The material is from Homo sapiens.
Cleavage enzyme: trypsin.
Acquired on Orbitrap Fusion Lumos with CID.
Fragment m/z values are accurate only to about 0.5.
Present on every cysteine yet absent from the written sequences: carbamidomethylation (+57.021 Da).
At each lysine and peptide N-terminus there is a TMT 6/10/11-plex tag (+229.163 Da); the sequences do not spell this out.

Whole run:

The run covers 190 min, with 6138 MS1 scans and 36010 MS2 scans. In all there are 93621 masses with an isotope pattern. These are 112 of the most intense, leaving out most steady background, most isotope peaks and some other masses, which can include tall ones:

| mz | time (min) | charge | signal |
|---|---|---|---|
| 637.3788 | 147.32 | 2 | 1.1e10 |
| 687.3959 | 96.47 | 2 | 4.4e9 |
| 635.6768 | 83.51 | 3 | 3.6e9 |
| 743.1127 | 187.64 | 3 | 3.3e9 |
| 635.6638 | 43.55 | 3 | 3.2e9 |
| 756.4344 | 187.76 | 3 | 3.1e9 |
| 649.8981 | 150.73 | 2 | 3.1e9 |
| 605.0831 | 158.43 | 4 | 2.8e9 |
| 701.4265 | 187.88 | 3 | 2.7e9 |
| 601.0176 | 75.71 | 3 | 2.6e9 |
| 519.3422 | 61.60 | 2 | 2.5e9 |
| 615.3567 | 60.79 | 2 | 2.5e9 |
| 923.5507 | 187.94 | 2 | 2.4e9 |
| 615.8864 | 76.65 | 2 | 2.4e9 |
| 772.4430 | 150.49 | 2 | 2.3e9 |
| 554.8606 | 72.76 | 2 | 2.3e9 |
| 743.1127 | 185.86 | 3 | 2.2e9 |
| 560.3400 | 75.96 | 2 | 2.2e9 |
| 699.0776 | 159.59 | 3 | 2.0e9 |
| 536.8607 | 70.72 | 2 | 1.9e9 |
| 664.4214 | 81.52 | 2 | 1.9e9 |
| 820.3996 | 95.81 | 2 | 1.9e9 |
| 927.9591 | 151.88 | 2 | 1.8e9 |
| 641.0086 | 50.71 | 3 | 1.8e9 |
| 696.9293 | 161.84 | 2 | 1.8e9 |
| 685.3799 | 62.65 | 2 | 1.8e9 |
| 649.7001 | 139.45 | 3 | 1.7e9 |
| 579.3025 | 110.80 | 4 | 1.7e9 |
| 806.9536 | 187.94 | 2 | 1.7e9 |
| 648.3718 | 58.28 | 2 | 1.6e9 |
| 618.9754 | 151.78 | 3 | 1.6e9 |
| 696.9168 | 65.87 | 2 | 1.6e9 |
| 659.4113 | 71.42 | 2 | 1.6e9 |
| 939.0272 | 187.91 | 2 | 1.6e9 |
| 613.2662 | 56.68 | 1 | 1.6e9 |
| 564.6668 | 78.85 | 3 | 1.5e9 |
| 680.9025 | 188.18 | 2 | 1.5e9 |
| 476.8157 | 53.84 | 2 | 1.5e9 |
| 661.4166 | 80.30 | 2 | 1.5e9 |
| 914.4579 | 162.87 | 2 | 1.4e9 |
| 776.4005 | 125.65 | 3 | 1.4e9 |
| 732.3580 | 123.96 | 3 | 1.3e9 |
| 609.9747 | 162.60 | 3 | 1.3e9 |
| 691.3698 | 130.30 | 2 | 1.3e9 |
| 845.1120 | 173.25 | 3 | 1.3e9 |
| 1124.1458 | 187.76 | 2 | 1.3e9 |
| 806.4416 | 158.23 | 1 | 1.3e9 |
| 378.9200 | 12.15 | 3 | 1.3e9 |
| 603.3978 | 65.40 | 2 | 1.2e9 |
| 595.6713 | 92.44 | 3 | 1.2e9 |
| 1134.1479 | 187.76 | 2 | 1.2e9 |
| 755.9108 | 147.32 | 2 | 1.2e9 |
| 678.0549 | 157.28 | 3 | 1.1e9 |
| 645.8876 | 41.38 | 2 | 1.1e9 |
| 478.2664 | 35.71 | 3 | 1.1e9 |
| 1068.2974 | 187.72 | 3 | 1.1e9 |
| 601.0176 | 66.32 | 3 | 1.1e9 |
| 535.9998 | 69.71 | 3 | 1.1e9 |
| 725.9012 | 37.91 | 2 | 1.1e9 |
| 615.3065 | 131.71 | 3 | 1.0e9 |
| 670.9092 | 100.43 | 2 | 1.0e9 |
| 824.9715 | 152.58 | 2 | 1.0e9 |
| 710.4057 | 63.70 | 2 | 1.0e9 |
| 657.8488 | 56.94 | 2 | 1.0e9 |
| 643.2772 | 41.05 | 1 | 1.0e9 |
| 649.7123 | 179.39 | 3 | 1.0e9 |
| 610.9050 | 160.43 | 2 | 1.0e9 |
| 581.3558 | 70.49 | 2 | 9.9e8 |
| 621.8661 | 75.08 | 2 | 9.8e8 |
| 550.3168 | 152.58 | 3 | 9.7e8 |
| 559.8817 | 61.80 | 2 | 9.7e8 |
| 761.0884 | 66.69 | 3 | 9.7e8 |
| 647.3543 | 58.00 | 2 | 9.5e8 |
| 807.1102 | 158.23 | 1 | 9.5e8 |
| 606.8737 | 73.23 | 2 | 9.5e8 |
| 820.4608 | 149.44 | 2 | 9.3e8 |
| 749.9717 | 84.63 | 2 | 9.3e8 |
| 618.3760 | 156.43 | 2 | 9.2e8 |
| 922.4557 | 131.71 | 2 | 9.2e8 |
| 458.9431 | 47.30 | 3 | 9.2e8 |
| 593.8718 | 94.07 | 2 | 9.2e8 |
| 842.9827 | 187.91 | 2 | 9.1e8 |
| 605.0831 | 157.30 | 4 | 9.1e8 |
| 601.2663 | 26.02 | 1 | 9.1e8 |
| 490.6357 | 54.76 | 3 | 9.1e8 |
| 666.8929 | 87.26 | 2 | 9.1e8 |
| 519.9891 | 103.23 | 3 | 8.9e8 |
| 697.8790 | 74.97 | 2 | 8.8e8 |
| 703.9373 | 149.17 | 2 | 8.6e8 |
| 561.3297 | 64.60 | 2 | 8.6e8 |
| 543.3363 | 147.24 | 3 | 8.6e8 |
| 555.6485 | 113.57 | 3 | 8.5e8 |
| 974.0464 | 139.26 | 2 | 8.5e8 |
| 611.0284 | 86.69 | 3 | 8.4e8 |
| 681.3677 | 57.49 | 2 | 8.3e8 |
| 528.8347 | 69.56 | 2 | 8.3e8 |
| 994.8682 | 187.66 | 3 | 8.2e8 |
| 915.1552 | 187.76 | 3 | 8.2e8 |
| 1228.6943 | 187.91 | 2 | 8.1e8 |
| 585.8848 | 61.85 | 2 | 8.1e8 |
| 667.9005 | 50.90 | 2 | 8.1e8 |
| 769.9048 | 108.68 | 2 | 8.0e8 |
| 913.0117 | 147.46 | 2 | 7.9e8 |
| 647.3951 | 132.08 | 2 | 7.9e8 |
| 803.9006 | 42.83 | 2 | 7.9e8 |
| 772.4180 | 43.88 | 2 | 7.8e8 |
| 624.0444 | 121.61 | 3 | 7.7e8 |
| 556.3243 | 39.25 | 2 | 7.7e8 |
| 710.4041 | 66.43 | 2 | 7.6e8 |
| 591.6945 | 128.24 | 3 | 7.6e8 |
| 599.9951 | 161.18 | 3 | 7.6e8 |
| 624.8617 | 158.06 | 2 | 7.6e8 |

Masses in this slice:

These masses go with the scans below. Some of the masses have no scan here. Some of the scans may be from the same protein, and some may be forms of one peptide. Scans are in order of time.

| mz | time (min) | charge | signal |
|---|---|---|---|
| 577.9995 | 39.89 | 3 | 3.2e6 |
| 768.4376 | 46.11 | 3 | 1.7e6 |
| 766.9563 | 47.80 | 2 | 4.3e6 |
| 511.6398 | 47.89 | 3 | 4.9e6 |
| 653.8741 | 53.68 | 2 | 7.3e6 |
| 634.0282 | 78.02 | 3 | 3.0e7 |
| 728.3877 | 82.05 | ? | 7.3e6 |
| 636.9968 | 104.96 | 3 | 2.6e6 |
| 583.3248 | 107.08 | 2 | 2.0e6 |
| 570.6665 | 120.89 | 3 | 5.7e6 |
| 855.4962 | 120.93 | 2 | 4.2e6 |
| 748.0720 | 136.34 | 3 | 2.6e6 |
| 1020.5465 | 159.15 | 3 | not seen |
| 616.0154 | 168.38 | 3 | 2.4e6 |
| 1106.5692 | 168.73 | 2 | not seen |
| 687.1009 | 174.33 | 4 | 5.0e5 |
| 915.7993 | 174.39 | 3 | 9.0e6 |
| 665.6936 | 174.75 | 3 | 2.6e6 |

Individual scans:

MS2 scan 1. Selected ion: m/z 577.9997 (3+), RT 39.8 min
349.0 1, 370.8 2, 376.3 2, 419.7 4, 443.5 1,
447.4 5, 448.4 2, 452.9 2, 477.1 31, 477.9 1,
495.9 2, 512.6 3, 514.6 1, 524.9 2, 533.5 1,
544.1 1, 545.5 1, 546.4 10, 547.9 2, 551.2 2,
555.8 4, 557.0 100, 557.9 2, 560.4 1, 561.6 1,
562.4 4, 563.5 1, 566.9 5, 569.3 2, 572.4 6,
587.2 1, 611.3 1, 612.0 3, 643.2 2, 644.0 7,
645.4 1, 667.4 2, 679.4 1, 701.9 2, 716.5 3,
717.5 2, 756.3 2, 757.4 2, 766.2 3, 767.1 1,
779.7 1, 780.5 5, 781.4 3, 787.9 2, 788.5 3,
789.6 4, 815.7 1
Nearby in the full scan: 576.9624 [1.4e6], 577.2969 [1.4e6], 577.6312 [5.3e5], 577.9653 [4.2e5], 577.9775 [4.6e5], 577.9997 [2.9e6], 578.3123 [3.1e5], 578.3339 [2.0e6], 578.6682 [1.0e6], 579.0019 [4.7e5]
Sequences that fit:
1. RQPILDAM(ox)DAK | 0.99
From: Serine/threonine-protein kinase 3 (STK3, Q13188)
Marked peaks: y2 at 447.4, y3 at 562.4, y5 at 780.5, b6++ at 477.1, b7++ at 512.6, y2 isotope at 448.4, y3 isotope at 563.5, y5 isotope at 781.4

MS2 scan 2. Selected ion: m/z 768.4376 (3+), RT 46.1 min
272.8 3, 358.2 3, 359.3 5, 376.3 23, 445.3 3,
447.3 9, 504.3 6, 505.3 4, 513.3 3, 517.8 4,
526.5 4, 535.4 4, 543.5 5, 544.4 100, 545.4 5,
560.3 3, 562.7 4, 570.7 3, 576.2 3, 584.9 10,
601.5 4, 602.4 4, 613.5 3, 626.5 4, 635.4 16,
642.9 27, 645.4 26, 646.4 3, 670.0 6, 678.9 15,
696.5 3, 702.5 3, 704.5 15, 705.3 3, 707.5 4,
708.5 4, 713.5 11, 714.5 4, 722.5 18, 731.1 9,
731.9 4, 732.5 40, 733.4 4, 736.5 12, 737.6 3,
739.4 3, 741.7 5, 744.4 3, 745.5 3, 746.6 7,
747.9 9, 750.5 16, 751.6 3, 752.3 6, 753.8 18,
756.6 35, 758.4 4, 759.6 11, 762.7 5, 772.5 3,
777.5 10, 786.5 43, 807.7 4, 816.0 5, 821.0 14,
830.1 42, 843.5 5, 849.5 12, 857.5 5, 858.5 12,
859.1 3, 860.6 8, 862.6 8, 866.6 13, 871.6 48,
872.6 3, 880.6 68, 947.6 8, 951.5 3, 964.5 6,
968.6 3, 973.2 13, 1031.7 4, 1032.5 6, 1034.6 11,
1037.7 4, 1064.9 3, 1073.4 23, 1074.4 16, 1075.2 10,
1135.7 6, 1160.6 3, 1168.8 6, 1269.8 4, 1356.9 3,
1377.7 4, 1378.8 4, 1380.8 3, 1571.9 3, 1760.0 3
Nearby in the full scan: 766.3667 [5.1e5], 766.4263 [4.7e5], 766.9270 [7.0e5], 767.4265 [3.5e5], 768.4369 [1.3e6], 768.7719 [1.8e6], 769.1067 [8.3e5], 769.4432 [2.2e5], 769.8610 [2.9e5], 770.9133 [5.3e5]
Sequences that fit:
1. ESRPGLVTVTSSQSTPAK | 0.99
From: Denticleless protein homolog (DTL, Q9NZJ0)
Marked peaks: y1 at 376.3, y2 at 447.3, y3 at 544.4, y3++ at 272.8, y4 at 645.4, y5 at 732.5, y6 at 860.6, y7 at 947.6, y8 at 1034.6, y8++ at 517.8, y9 at 1135.7, y17++ at 973.2, b3 at 602.4, b5 at 756.6, b7 at 968.6, b8++ at 535.4, b9 at 1168.8, b9++ at 584.9, b10 at 1269.8, b10++ at 635.4, b11 at 1356.9, b11++ at 678.9, b12++ at 722.5, b13 at 1571.9, b13++ at 786.5, b14++ at 830.1, b15 at 1760.0, b15++ at 880.6, y6-NH3 at 843.5, b5-NH3 at 739.4, b7-NH3 at 951.5, b12-H2O++ at 713.5, b13-H2O++ at 777.5, b14-H2O++ at 821.0, b15-H2O++ at 871.6, y3 isotope at 545.4, y4 isotope at 646.4, y5 isotope at 733.4

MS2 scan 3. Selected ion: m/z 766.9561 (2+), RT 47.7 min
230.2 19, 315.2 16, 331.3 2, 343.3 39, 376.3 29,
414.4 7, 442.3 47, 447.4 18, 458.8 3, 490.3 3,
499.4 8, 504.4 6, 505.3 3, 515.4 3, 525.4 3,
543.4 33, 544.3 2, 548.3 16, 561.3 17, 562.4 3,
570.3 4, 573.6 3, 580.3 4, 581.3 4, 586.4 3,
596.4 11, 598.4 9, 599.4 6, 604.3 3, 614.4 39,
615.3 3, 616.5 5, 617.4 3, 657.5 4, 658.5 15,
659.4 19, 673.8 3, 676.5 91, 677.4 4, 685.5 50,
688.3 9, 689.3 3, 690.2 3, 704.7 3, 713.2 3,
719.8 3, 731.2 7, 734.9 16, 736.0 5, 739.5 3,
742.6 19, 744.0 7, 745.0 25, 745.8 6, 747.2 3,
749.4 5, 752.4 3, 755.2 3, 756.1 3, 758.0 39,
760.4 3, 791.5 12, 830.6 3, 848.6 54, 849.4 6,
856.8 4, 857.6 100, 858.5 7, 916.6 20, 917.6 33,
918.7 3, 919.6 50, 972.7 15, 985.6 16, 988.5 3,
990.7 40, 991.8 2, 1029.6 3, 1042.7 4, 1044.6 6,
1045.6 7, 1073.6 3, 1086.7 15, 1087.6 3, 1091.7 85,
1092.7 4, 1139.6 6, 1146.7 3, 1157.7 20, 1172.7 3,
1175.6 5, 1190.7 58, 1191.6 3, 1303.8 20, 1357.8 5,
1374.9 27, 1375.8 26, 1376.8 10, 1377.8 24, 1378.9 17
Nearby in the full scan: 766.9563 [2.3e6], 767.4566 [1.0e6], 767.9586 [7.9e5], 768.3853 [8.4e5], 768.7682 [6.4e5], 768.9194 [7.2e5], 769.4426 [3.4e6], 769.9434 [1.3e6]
Sequences that fit:
1. LVTAAGDQTAK | 0.99
From: Denticleless protein homolog (DTL, Q9NZJ0)
Marked peaks: y1 at 376.3, y2 at 447.4, y3 at 548.3, y4 at 676.5, y5 at 791.5, y6 at 848.6, y7 at 919.6, y8 at 990.7, y9 at 1091.7, y10 at 1190.7, b1 at 343.3, b2 at 442.3, b3 at 543.4, b4 at 614.4, b5 at 685.5, b6 at 742.6, b7 at 857.6, b8 at 985.6, b9 at 1086.7, b10 at 1157.7, y4-H2O at 658.5, y4-NH3 at 659.4, y6-H2O at 830.6, y8-H2O at 972.7, y9-H2O at 1073.6, y10-H2O at 1172.7, b3-H2O at 525.4, b4-H2O at 596.4, b10-H2O at 1139.6, a1 at 315.2, a2 at 414.4, a3 at 515.4, a4 at 586.4, precursor-H2O++ at 758.0, b3 isotope at 544.3, b4 isotope at 615.3, y4 isotope at 677.4, y6 isotope at 849.4, b7 isotope at 858.5, y8 isotope at 991.8, b9 isotope at 1087.6, y9 isotope at 1092.7, y10 isotope at 1191.6

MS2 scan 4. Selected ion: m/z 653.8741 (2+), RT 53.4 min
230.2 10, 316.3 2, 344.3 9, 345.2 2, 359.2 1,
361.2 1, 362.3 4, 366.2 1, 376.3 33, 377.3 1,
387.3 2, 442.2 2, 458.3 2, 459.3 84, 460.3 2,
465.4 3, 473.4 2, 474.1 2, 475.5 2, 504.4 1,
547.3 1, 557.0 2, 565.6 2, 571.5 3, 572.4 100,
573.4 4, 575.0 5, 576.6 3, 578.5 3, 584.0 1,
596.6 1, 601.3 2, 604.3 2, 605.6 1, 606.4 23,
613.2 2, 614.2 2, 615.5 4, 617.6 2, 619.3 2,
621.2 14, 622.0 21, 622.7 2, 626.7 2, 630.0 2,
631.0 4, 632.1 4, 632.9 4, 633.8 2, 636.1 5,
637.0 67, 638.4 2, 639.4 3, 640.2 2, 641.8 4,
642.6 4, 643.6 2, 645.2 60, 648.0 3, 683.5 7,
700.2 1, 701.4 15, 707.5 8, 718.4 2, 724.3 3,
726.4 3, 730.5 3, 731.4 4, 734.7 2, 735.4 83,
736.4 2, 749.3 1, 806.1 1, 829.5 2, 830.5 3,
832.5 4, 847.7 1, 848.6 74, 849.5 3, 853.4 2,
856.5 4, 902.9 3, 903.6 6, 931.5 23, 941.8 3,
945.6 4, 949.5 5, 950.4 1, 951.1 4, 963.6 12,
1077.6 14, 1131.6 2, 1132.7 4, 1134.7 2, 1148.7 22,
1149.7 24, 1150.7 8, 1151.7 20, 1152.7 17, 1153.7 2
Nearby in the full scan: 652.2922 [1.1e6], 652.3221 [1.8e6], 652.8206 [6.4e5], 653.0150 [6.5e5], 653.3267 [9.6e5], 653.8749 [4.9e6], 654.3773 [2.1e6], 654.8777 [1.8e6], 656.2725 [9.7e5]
Sequences that fit:
1. NDFEPVK | 0.99
From: Unconventional myosin-IXb (MYO9B, Q13459)
Marked peaks: y1 at 376.3, y2 at 475.5, y3 at 572.4, y4 at 701.4, y5 at 848.6, y6 at 963.6, b1 at 344.3, b2 at 459.3, b3 at 606.4, b4 at 735.4, b5 at 832.5, b6 at 931.5, y4-H2O at 683.5, y5-H2O at 830.5, y6-H2O at 945.6, b4-NH3 at 718.4, a1 at 316.3, a3 at 578.5, a4 at 707.5, a6 at 903.6, precursor-H2O++ at 645.2, y1 isotope at 377.3, b2 isotope at 460.3, y3 isotope at 573.4, b4 isotope at 736.4, y5 isotope at 849.5

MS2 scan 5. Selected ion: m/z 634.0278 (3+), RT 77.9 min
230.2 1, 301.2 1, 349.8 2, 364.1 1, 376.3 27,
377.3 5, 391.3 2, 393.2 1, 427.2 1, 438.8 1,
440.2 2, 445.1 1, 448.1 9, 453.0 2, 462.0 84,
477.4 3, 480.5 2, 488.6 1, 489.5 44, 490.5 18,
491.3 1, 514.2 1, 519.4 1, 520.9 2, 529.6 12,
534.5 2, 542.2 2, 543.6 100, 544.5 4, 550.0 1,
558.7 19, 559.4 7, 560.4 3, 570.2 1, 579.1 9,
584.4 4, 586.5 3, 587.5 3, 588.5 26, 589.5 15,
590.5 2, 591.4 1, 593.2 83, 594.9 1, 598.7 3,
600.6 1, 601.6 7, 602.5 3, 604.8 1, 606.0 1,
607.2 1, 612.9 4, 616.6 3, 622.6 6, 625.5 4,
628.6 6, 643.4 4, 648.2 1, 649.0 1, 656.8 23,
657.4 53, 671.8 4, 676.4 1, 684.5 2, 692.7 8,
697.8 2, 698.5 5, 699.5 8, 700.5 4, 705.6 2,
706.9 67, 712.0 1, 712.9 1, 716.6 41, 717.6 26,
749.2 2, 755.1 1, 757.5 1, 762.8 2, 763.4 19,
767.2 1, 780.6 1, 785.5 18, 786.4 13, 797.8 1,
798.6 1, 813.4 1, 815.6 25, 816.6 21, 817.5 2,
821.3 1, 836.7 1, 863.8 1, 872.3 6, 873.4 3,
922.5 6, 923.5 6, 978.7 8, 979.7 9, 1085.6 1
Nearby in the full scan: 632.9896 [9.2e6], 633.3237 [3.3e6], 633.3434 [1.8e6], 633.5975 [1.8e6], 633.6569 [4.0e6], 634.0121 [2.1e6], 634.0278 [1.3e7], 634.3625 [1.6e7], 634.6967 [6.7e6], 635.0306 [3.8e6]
Sequences that fit:
1. SQNPEHYVQVLK | 0.99
From: Erythroid differentiation-related factor 1 (EDRF1, Q3B7T1)
Marked peaks: y1 at 376.3, y2 at 489.5, y3 at 588.5, y4 at 716.6, y5 at 815.6, y6 at 978.7, y7++ at 558.7, y9+++ at 448.1, b3 at 559.4, b5 at 785.5, b6 at 922.5, b6++ at 462.0, b7++ at 543.6, b8++ at 593.2, b9++ at 656.8, b10++ at 706.9, y4-H2O at 698.5, y4-NH3 at 699.5, y1 isotope at 377.3, y2 isotope at 490.5, b3 isotope at 560.4, y4-NH3 isotope at 700.5

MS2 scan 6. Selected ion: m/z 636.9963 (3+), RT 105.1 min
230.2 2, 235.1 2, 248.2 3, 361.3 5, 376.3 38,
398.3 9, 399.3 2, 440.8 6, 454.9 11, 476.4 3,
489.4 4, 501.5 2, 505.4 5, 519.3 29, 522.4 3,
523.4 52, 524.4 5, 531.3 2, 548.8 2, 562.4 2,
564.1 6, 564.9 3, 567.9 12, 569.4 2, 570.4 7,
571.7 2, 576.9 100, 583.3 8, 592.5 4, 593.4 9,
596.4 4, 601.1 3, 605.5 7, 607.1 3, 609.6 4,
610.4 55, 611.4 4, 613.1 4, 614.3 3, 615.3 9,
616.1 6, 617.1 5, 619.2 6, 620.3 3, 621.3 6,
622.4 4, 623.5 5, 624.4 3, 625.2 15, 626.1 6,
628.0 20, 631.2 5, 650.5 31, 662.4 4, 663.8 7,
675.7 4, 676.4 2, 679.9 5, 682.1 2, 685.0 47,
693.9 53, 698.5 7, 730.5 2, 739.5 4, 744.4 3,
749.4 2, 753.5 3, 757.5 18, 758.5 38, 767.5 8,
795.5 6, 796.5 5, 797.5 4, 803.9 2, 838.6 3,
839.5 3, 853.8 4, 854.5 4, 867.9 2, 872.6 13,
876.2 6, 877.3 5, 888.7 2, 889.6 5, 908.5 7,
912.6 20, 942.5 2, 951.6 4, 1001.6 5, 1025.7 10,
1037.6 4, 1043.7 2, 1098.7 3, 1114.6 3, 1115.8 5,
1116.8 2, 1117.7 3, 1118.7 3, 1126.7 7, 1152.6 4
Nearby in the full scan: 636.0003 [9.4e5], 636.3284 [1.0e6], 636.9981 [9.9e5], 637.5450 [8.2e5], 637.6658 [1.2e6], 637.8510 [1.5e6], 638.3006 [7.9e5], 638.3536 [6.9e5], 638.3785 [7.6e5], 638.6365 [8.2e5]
Sequences that fit:
1. HESPDIEDFSFK | 0.99
From: Zinc finger protein 160 (ZNF160, Q9HCG1)
Marked peaks: y1 at 376.3, y2 at 523.4, y3 at 610.4, y4 at 757.5, y5 at 872.6, y6 at 1001.6, y7 at 1114.6, y8++ at 615.3, b3 at 583.3, b5 at 795.5, b5++ at 398.3, b6 at 908.5, b6++ at 454.9, b7 at 1037.6, b7++ at 519.3, b8 at 1152.6, b8++ at 576.9, b9++ at 650.5, b10++ at 693.9, y3-NH3 at 593.4, y4-H2O at 739.5, b4-H2O at 662.4, b8-H2O++ at 567.9, b10-H2O++ at 685.0, b11-H2O++ at 758.5, y2 isotope at 524.4, y3 isotope at 611.4

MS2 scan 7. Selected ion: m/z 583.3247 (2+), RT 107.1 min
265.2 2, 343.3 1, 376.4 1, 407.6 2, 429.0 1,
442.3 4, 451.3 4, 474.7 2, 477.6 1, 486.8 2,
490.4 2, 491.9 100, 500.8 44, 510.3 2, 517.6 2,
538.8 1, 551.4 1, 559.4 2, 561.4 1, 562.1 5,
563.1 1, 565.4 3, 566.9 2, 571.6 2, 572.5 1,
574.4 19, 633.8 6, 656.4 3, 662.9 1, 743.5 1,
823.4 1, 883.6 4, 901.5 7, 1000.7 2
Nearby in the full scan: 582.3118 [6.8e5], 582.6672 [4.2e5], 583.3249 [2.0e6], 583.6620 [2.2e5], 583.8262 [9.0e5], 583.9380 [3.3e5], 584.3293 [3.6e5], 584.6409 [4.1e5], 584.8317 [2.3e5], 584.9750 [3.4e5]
Sequences that fit:
1. IGQGASGTVF | 0.99
From: Serine/threonine-protein kinase PAK 2 (PAK2, Q13177)
Marked peaks: y2 at 265.2, b5 at 656.4, b6 at 743.5, b8 at 901.5, b9 at 1000.7, b8-H2O at 883.6, precursor-H2O++ at 574.4

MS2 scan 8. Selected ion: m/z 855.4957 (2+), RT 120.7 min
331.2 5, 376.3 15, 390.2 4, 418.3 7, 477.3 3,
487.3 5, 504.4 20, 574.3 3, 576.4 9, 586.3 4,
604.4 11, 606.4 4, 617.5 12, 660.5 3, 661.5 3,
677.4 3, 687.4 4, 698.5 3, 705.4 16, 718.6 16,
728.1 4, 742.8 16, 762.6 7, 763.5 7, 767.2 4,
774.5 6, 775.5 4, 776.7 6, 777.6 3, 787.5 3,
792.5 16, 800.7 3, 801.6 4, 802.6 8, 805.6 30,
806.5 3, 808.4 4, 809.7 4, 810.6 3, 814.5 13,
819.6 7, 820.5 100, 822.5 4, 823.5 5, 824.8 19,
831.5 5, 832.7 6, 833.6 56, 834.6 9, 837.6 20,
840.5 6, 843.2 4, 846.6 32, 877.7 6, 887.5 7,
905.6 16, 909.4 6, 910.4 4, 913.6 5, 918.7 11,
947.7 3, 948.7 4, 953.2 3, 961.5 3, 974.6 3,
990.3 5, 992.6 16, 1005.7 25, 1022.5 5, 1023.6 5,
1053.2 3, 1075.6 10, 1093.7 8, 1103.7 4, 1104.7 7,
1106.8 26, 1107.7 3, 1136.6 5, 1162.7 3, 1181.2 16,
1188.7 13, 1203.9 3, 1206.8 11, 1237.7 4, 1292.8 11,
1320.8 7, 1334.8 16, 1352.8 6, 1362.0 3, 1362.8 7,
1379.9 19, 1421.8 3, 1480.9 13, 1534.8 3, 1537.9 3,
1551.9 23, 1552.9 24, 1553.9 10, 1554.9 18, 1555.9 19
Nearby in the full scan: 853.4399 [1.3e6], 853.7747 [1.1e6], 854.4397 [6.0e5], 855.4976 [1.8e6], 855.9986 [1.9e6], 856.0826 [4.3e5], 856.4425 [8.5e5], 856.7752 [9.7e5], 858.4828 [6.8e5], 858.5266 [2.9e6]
Sequences that fit:
1. TSWTSLSTIQK | 0.99
From: Tudor and KH domain-containing protein (TDRKH, Q9Y2W6)
Marked peaks: y1 at 376.3, y2 at 504.4, y3 at 617.5, y4 at 718.6, y5 at 805.6, y6 at 918.7, y7 at 1005.7, y8 at 1106.8, y9 at 1292.8, y10 at 1379.9, b1 at 331.2, b2 at 418.3, b3 at 604.4, b4 at 705.4, b5 at 792.5, b6 at 905.6, b7 at 992.6, b8 at 1093.7, b9 at 1206.8, b10 at 1334.8, y2-NH3 at 487.3, y10-NH3 at 1362.8, b3-H2O at 586.3, b4-H2O at 687.4, b5-H2O at 774.5, b6-H2O at 887.5, b7-H2O at 974.6, b8-H2O at 1075.6, b9-H2O at 1188.7, a3 at 576.4, a4 at 677.4, precursor-H2O++ at 846.6, b5-H2O isotope at 775.5, y5 isotope at 806.5, y8 isotope at 1107.7

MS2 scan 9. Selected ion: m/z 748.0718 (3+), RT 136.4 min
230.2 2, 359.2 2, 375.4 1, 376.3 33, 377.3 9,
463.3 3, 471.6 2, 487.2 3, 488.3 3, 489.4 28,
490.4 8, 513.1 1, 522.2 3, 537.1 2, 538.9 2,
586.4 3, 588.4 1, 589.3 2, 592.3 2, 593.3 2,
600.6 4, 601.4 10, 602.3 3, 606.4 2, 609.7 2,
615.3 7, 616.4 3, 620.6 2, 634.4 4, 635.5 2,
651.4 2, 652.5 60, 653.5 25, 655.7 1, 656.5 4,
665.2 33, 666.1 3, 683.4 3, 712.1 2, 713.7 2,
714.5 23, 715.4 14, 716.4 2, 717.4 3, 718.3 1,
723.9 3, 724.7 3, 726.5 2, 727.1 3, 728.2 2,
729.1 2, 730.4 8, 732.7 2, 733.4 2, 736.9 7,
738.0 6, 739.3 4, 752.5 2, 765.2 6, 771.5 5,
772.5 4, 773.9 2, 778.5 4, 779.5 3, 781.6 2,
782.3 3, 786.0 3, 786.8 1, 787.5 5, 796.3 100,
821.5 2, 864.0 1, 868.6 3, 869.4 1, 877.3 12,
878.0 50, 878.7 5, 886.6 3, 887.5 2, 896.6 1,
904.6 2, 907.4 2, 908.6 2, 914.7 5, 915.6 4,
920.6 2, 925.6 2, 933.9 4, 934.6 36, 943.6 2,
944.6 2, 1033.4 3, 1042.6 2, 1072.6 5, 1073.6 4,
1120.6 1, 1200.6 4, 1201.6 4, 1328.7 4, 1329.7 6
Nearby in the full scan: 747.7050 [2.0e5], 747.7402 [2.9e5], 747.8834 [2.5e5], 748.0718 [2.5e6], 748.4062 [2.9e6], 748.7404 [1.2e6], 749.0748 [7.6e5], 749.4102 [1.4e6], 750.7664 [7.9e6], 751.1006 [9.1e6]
Sequences that fit:
1. EEIIGN(deam)GEQQYVYLK | 0.98
From: Endoribonuclease LACTB2 (LACTB2, Q53H82)
Marked peaks: y1 at 376.3, y2 at 489.4, y3 at 652.5, y5 at 914.7, b3 at 601.4, b4 at 714.5, b5 at 771.5, b6 at 886.6, b7 at 943.6, b8 at 1072.6, b9 at 1200.6, b10 at 1328.7, b10++ at 665.2, b12++ at 796.3, b13++ at 877.3, y3-H2O at 634.4, b7-H2O++ at 463.3, y1 isotope at 377.3, y2 isotope at 490.4, b3 isotope at 602.3, y3-H2O isotope at 635.5, y3 isotope at 653.5, b4 isotope at 715.4, b6 isotope at 887.5, b8 isotope at 1073.6

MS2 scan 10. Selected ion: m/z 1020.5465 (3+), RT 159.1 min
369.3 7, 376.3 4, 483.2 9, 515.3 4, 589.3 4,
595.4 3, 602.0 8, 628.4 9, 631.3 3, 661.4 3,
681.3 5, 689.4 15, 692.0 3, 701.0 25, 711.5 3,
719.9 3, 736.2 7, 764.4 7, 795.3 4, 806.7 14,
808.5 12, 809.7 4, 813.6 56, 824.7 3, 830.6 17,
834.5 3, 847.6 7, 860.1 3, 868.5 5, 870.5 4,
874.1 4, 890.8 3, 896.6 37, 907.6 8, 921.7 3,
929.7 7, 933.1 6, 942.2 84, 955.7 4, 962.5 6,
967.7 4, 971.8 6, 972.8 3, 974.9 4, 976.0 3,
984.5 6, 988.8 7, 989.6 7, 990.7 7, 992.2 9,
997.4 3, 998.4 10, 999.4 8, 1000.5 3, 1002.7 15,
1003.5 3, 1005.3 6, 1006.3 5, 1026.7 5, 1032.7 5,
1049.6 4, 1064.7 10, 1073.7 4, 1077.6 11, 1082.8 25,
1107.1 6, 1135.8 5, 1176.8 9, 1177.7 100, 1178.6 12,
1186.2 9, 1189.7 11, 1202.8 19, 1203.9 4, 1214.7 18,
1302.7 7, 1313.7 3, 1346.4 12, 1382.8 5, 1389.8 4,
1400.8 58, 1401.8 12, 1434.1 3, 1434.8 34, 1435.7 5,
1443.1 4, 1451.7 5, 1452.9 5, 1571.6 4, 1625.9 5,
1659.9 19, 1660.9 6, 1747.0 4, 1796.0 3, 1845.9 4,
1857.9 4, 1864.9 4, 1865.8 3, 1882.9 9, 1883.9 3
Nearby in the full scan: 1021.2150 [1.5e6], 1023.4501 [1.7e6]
Sequences that fit:
1. GASEGPPAPALPCPGAPTPSPLPTVAAPPR | 0.90
From: Unconventional myosin-IXb (MYO9B, Q13459)
Marked peaks: y3 at 369.3, y7 at 711.5, y8 at 808.5, y9 at 921.7, y12 at 1202.8, y14 at 1400.8, y14++ at 701.0, y17 at 1625.9, y17++ at 813.6, y19 at 1882.9, y19++ at 942.2, y20++ at 998.4, y22++ at 1082.8, b5 at 631.3, b8 at 896.6, b10 at 1064.7, b11 at 1177.7, b13 at 1434.8, b16 at 1659.9, b16++ at 830.6, b18 at 1857.9, b18++ at 929.7, b27++ at 1346.4, y14-H2O at 1382.8, a8 at 868.5, y8 isotope at 809.7, b11 isotope at 1178.6, y12 isotope at 1203.9, y14 isotope at 1401.8, b13 isotope at 1435.7, b16 isotope at 1660.9, y19 isotope at 1883.9

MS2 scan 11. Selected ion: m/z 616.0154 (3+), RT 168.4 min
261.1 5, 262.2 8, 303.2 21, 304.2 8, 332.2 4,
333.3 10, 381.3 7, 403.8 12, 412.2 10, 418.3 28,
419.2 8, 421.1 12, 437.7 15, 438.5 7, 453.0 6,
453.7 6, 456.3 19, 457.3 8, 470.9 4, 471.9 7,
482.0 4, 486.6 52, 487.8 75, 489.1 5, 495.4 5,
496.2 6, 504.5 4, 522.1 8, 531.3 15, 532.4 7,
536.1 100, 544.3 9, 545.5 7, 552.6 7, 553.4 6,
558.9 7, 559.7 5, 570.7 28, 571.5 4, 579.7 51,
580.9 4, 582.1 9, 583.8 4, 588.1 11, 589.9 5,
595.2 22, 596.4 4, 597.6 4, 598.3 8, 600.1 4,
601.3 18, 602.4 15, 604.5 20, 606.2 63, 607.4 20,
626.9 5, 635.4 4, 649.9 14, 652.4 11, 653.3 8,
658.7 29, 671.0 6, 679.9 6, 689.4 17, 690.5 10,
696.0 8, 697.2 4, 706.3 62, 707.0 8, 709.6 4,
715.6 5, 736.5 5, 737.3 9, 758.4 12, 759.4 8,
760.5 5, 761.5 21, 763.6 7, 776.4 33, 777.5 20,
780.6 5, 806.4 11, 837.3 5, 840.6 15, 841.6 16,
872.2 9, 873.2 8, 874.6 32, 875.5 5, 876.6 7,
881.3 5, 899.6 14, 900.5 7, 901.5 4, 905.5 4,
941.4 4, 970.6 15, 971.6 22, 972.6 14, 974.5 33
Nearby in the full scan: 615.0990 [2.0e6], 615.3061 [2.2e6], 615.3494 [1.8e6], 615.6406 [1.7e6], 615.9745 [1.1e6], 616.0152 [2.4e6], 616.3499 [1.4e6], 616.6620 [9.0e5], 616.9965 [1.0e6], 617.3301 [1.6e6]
Sequences that fit:
1. ILSPSIMVSASIDQR | 0.99
From: tRNA (34-2'-O)-methyltransferase regulator WDR6 (WDR6, Q9NNW5)
Marked peaks: y2 at 303.2, y3 at 418.3, y4 at 531.3, y6 at 689.4, y7 at 776.4, y12++ at 652.4, y13++ at 696.0, b2 at 456.3, b6 at 840.6, b7 at 971.6, b7++ at 486.6, b8++ at 536.1, b9++ at 579.7, b11++ at 658.7, b10-H2O++ at 606.2, y3 isotope at 419.2, y4 isotope at 532.4, y6 isotope at 690.5, y7 isotope at 777.5, b7 isotope at 972.6

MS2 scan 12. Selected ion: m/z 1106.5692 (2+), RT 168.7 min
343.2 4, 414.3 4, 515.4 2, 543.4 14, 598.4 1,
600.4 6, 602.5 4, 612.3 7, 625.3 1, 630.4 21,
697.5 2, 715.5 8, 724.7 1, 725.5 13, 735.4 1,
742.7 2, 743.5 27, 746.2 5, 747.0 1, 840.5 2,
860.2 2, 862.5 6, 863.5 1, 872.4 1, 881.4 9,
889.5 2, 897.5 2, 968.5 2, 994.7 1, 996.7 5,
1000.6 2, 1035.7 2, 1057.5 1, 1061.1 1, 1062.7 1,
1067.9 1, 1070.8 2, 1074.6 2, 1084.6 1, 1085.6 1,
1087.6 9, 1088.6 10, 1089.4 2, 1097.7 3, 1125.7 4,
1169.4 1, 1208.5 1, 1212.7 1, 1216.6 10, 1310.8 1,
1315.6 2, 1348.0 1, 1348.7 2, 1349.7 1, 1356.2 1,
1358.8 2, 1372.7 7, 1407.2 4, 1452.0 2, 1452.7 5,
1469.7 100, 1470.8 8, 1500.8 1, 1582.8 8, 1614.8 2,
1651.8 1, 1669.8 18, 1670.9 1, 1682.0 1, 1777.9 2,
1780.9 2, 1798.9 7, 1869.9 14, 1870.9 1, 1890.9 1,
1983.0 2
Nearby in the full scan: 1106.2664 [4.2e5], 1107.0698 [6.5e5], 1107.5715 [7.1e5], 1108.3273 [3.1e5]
Sequences that fit:
1. IAESLPGVESCQNYLFR | 0.99
From: Histone-lysine N-methyltransferase 2D (KMT2D, O14686)
Marked peaks: y4 at 598.4, y7 at 1000.6, y8 at 1087.6, y9 at 1216.6, y10 at 1315.6, y12 at 1469.7, y13 at 1582.8, y14 at 1669.8, y15 at 1798.9, y16 at 1869.9, b1 at 343.2, b2 at 414.3, b3 at 543.4, b4 at 630.4, b5 at 743.5, b7 at 897.5, b8 at 996.7, b9 at 1125.7, b12 at 1500.8, b13 at 1614.8, b14 at 1777.9, y12-NH3 at 1452.7, b4-H2O at 612.3, b5-H2O at 725.5, a3 at 515.4, a4 at 602.5, a5 at 715.5, y12 isotope at 1470.8, y14 isotope at 1670.9, y16 isotope at 1870.9

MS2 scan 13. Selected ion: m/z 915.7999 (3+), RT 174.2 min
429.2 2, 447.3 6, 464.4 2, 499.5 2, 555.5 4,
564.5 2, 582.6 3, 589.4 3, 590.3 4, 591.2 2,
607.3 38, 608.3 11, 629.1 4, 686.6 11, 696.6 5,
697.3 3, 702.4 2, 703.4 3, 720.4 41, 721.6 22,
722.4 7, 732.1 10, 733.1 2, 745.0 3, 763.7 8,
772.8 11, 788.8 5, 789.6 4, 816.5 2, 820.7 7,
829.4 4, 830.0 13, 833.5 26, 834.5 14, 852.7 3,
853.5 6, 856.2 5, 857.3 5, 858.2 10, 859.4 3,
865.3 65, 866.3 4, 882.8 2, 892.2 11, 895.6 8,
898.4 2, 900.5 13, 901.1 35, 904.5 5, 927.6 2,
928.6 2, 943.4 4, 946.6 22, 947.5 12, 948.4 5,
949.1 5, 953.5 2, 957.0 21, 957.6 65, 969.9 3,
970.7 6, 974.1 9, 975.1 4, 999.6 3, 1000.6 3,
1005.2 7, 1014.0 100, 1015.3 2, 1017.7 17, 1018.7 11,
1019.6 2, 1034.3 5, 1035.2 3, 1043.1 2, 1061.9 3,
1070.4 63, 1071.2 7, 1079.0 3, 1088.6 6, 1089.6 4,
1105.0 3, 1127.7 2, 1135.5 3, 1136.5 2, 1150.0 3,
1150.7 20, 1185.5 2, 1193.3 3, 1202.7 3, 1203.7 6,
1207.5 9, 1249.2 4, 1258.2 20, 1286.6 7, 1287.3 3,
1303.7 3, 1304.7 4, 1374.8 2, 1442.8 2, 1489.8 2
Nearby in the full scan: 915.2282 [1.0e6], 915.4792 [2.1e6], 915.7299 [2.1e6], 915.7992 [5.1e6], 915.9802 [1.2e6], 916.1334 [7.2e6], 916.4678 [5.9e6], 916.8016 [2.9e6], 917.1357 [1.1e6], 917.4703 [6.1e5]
Sequences that fit:
1. GIHNFESIEDATNAALLLCNTGR | 0.99
From: Erythroid differentiation-related factor 1 (EDRF1, Q3B7T1)
Marked peaks: y4 at 447.3, y5 at 607.3, y6 at 720.4, y7 at 833.5, y8 at 946.6, y9 at 1017.7, y10 at 1088.6, y11 at 1202.7, y12 at 1303.7, y13 at 1374.8, y14 at 1489.8, b6 at 927.6, b8 at 1127.7, b10++ at 686.6, b11 at 1442.8, b12++ at 772.8, b14++ at 865.3, b15++ at 900.5, b16++ at 957.0, b18++ at 1070.4, b20++ at 1207.5, y5-NH3 at 590.3, y6-H2O at 702.4, y6-NH3 at 703.4, y9-H2O at 999.6, y5-NH3 isotope at 591.2, y5 isotope at 608.3, y6 isotope at 721.6, y7 isotope at 834.5, y8 isotope at 947.5, y9 isotope at 1018.7, y10 isotope at 1089.6

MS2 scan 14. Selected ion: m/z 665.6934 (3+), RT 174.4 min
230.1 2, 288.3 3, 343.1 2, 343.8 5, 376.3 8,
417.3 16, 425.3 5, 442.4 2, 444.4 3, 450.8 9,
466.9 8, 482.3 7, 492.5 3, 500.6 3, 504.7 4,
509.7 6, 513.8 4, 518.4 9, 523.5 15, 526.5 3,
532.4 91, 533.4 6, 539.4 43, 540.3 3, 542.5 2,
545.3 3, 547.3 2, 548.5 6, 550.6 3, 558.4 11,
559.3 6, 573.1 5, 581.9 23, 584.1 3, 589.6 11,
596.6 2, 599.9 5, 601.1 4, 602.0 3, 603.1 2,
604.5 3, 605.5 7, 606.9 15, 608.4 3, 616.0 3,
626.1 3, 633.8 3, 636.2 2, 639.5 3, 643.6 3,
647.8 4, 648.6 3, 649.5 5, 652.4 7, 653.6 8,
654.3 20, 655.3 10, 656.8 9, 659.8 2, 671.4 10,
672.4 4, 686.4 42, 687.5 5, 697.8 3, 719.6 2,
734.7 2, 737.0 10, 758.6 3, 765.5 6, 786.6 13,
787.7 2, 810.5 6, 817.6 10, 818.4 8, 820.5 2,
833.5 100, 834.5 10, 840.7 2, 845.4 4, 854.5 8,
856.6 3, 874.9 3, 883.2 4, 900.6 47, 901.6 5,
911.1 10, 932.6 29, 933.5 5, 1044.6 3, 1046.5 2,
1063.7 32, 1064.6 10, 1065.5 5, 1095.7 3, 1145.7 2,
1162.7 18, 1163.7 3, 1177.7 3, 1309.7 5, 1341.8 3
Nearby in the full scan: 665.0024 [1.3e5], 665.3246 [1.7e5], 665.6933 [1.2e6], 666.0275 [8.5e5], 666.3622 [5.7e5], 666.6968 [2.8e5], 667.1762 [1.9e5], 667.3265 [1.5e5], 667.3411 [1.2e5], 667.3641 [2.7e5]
Sequences that fit:
1. TLNLDNYVFFGGHIR | 0.99
From: Protocadherin Fat 1 (FAT1, Q14517)
Marked peaks: y2 at 288.3, y3 at 425.3, y4 at 482.3, y5 at 539.4, y6 at 686.4, y7 at 833.5, y7++ at 417.3, y8 at 932.6, y8++ at 466.9, y9 at 1095.7, y9++ at 548.5, y10++ at 605.5, y12++ at 719.6, y13+++ at 518.4, b2 at 444.4, b3 at 558.4, b4 at 671.4, b5 at 786.6, b6 at 900.6, b6++ at 450.8, b7 at 1063.7, b7++ at 532.4, b8 at 1162.7, b8++ at 581.9, b9 at 1309.7, b13++ at 854.5, b14++ at 911.1, b7-H2O++ at 523.5, y5 isotope at 540.3, b4 isotope at 672.4, y6 isotope at 687.5, b5 isotope at 787.7, y7 isotope at 834.5, b6 isotope at 901.6, y8 isotope at 933.5, b7 isotope at 1064.6, b8 isotope at 1163.7

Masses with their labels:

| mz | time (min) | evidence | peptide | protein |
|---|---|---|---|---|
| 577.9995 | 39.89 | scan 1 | RQPILDAM(ox)DAK | STK3 |
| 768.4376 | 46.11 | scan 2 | ESRPGLVTVTSSQSTPAK | DTL |
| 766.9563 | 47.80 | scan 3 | LVTAAGDQTAK | DTL |
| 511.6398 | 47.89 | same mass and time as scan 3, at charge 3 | LVTAAGDQTAK | DTL |
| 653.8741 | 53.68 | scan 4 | NDFEPVK | MYO9B |
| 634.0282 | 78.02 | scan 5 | SQNPEHYVQVLK | EDRF1 |
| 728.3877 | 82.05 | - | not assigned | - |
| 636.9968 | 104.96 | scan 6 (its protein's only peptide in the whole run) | HESPDIEDFSFK | ZNF160 (rests on one peptide) |
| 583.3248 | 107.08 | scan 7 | IGQGASGTVF | PAK2 |
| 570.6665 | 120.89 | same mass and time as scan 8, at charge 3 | TSWTSLSTIQK | TDRKH |
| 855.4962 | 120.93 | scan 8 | TSWTSLSTIQK | TDRKH |
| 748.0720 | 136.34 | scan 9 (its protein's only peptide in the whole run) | EEIIGN(deam)GEQQYVYLK | LACTB2 (rests on one peptide) |
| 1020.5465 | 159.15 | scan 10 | GASEGPPAPALPCPGAPTPSPLPTVAAPPR | MYO9B |
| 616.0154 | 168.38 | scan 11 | ILSPSIMVSASIDQR | WDR6 |
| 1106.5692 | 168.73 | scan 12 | IAESLPGVESCQNYLFR | KMT2D |
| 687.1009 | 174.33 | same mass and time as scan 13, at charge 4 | GIHNFESIEDATNAALLLCNTGR | EDRF1 |
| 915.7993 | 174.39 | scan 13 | GIHNFESIEDATNAALLLCNTGR | EDRF1 |
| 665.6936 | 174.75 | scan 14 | TLNLDNYVFFGGHIR | FAT1 |

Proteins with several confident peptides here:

- Scans 2 and 3: 2 peptides of Denticleless protein homolog (DTL, Q9NZJ0). These scans cover residues 113-123 and 415-432 of its 730 residues.
- Scans 4 and 10: 2 peptides of Unconventional myosin-IXb (MYO9B, Q13459). These scans cover residues 1606-1612 and 2016-2045 of its 2157 residues.
- Scans 5 and 13: 2 peptides of Erythroid differentiation-related factor 1 (EDRF1, Q3B7T1). These scans cover residues 827-838 and 886-908 of its 1238 residues.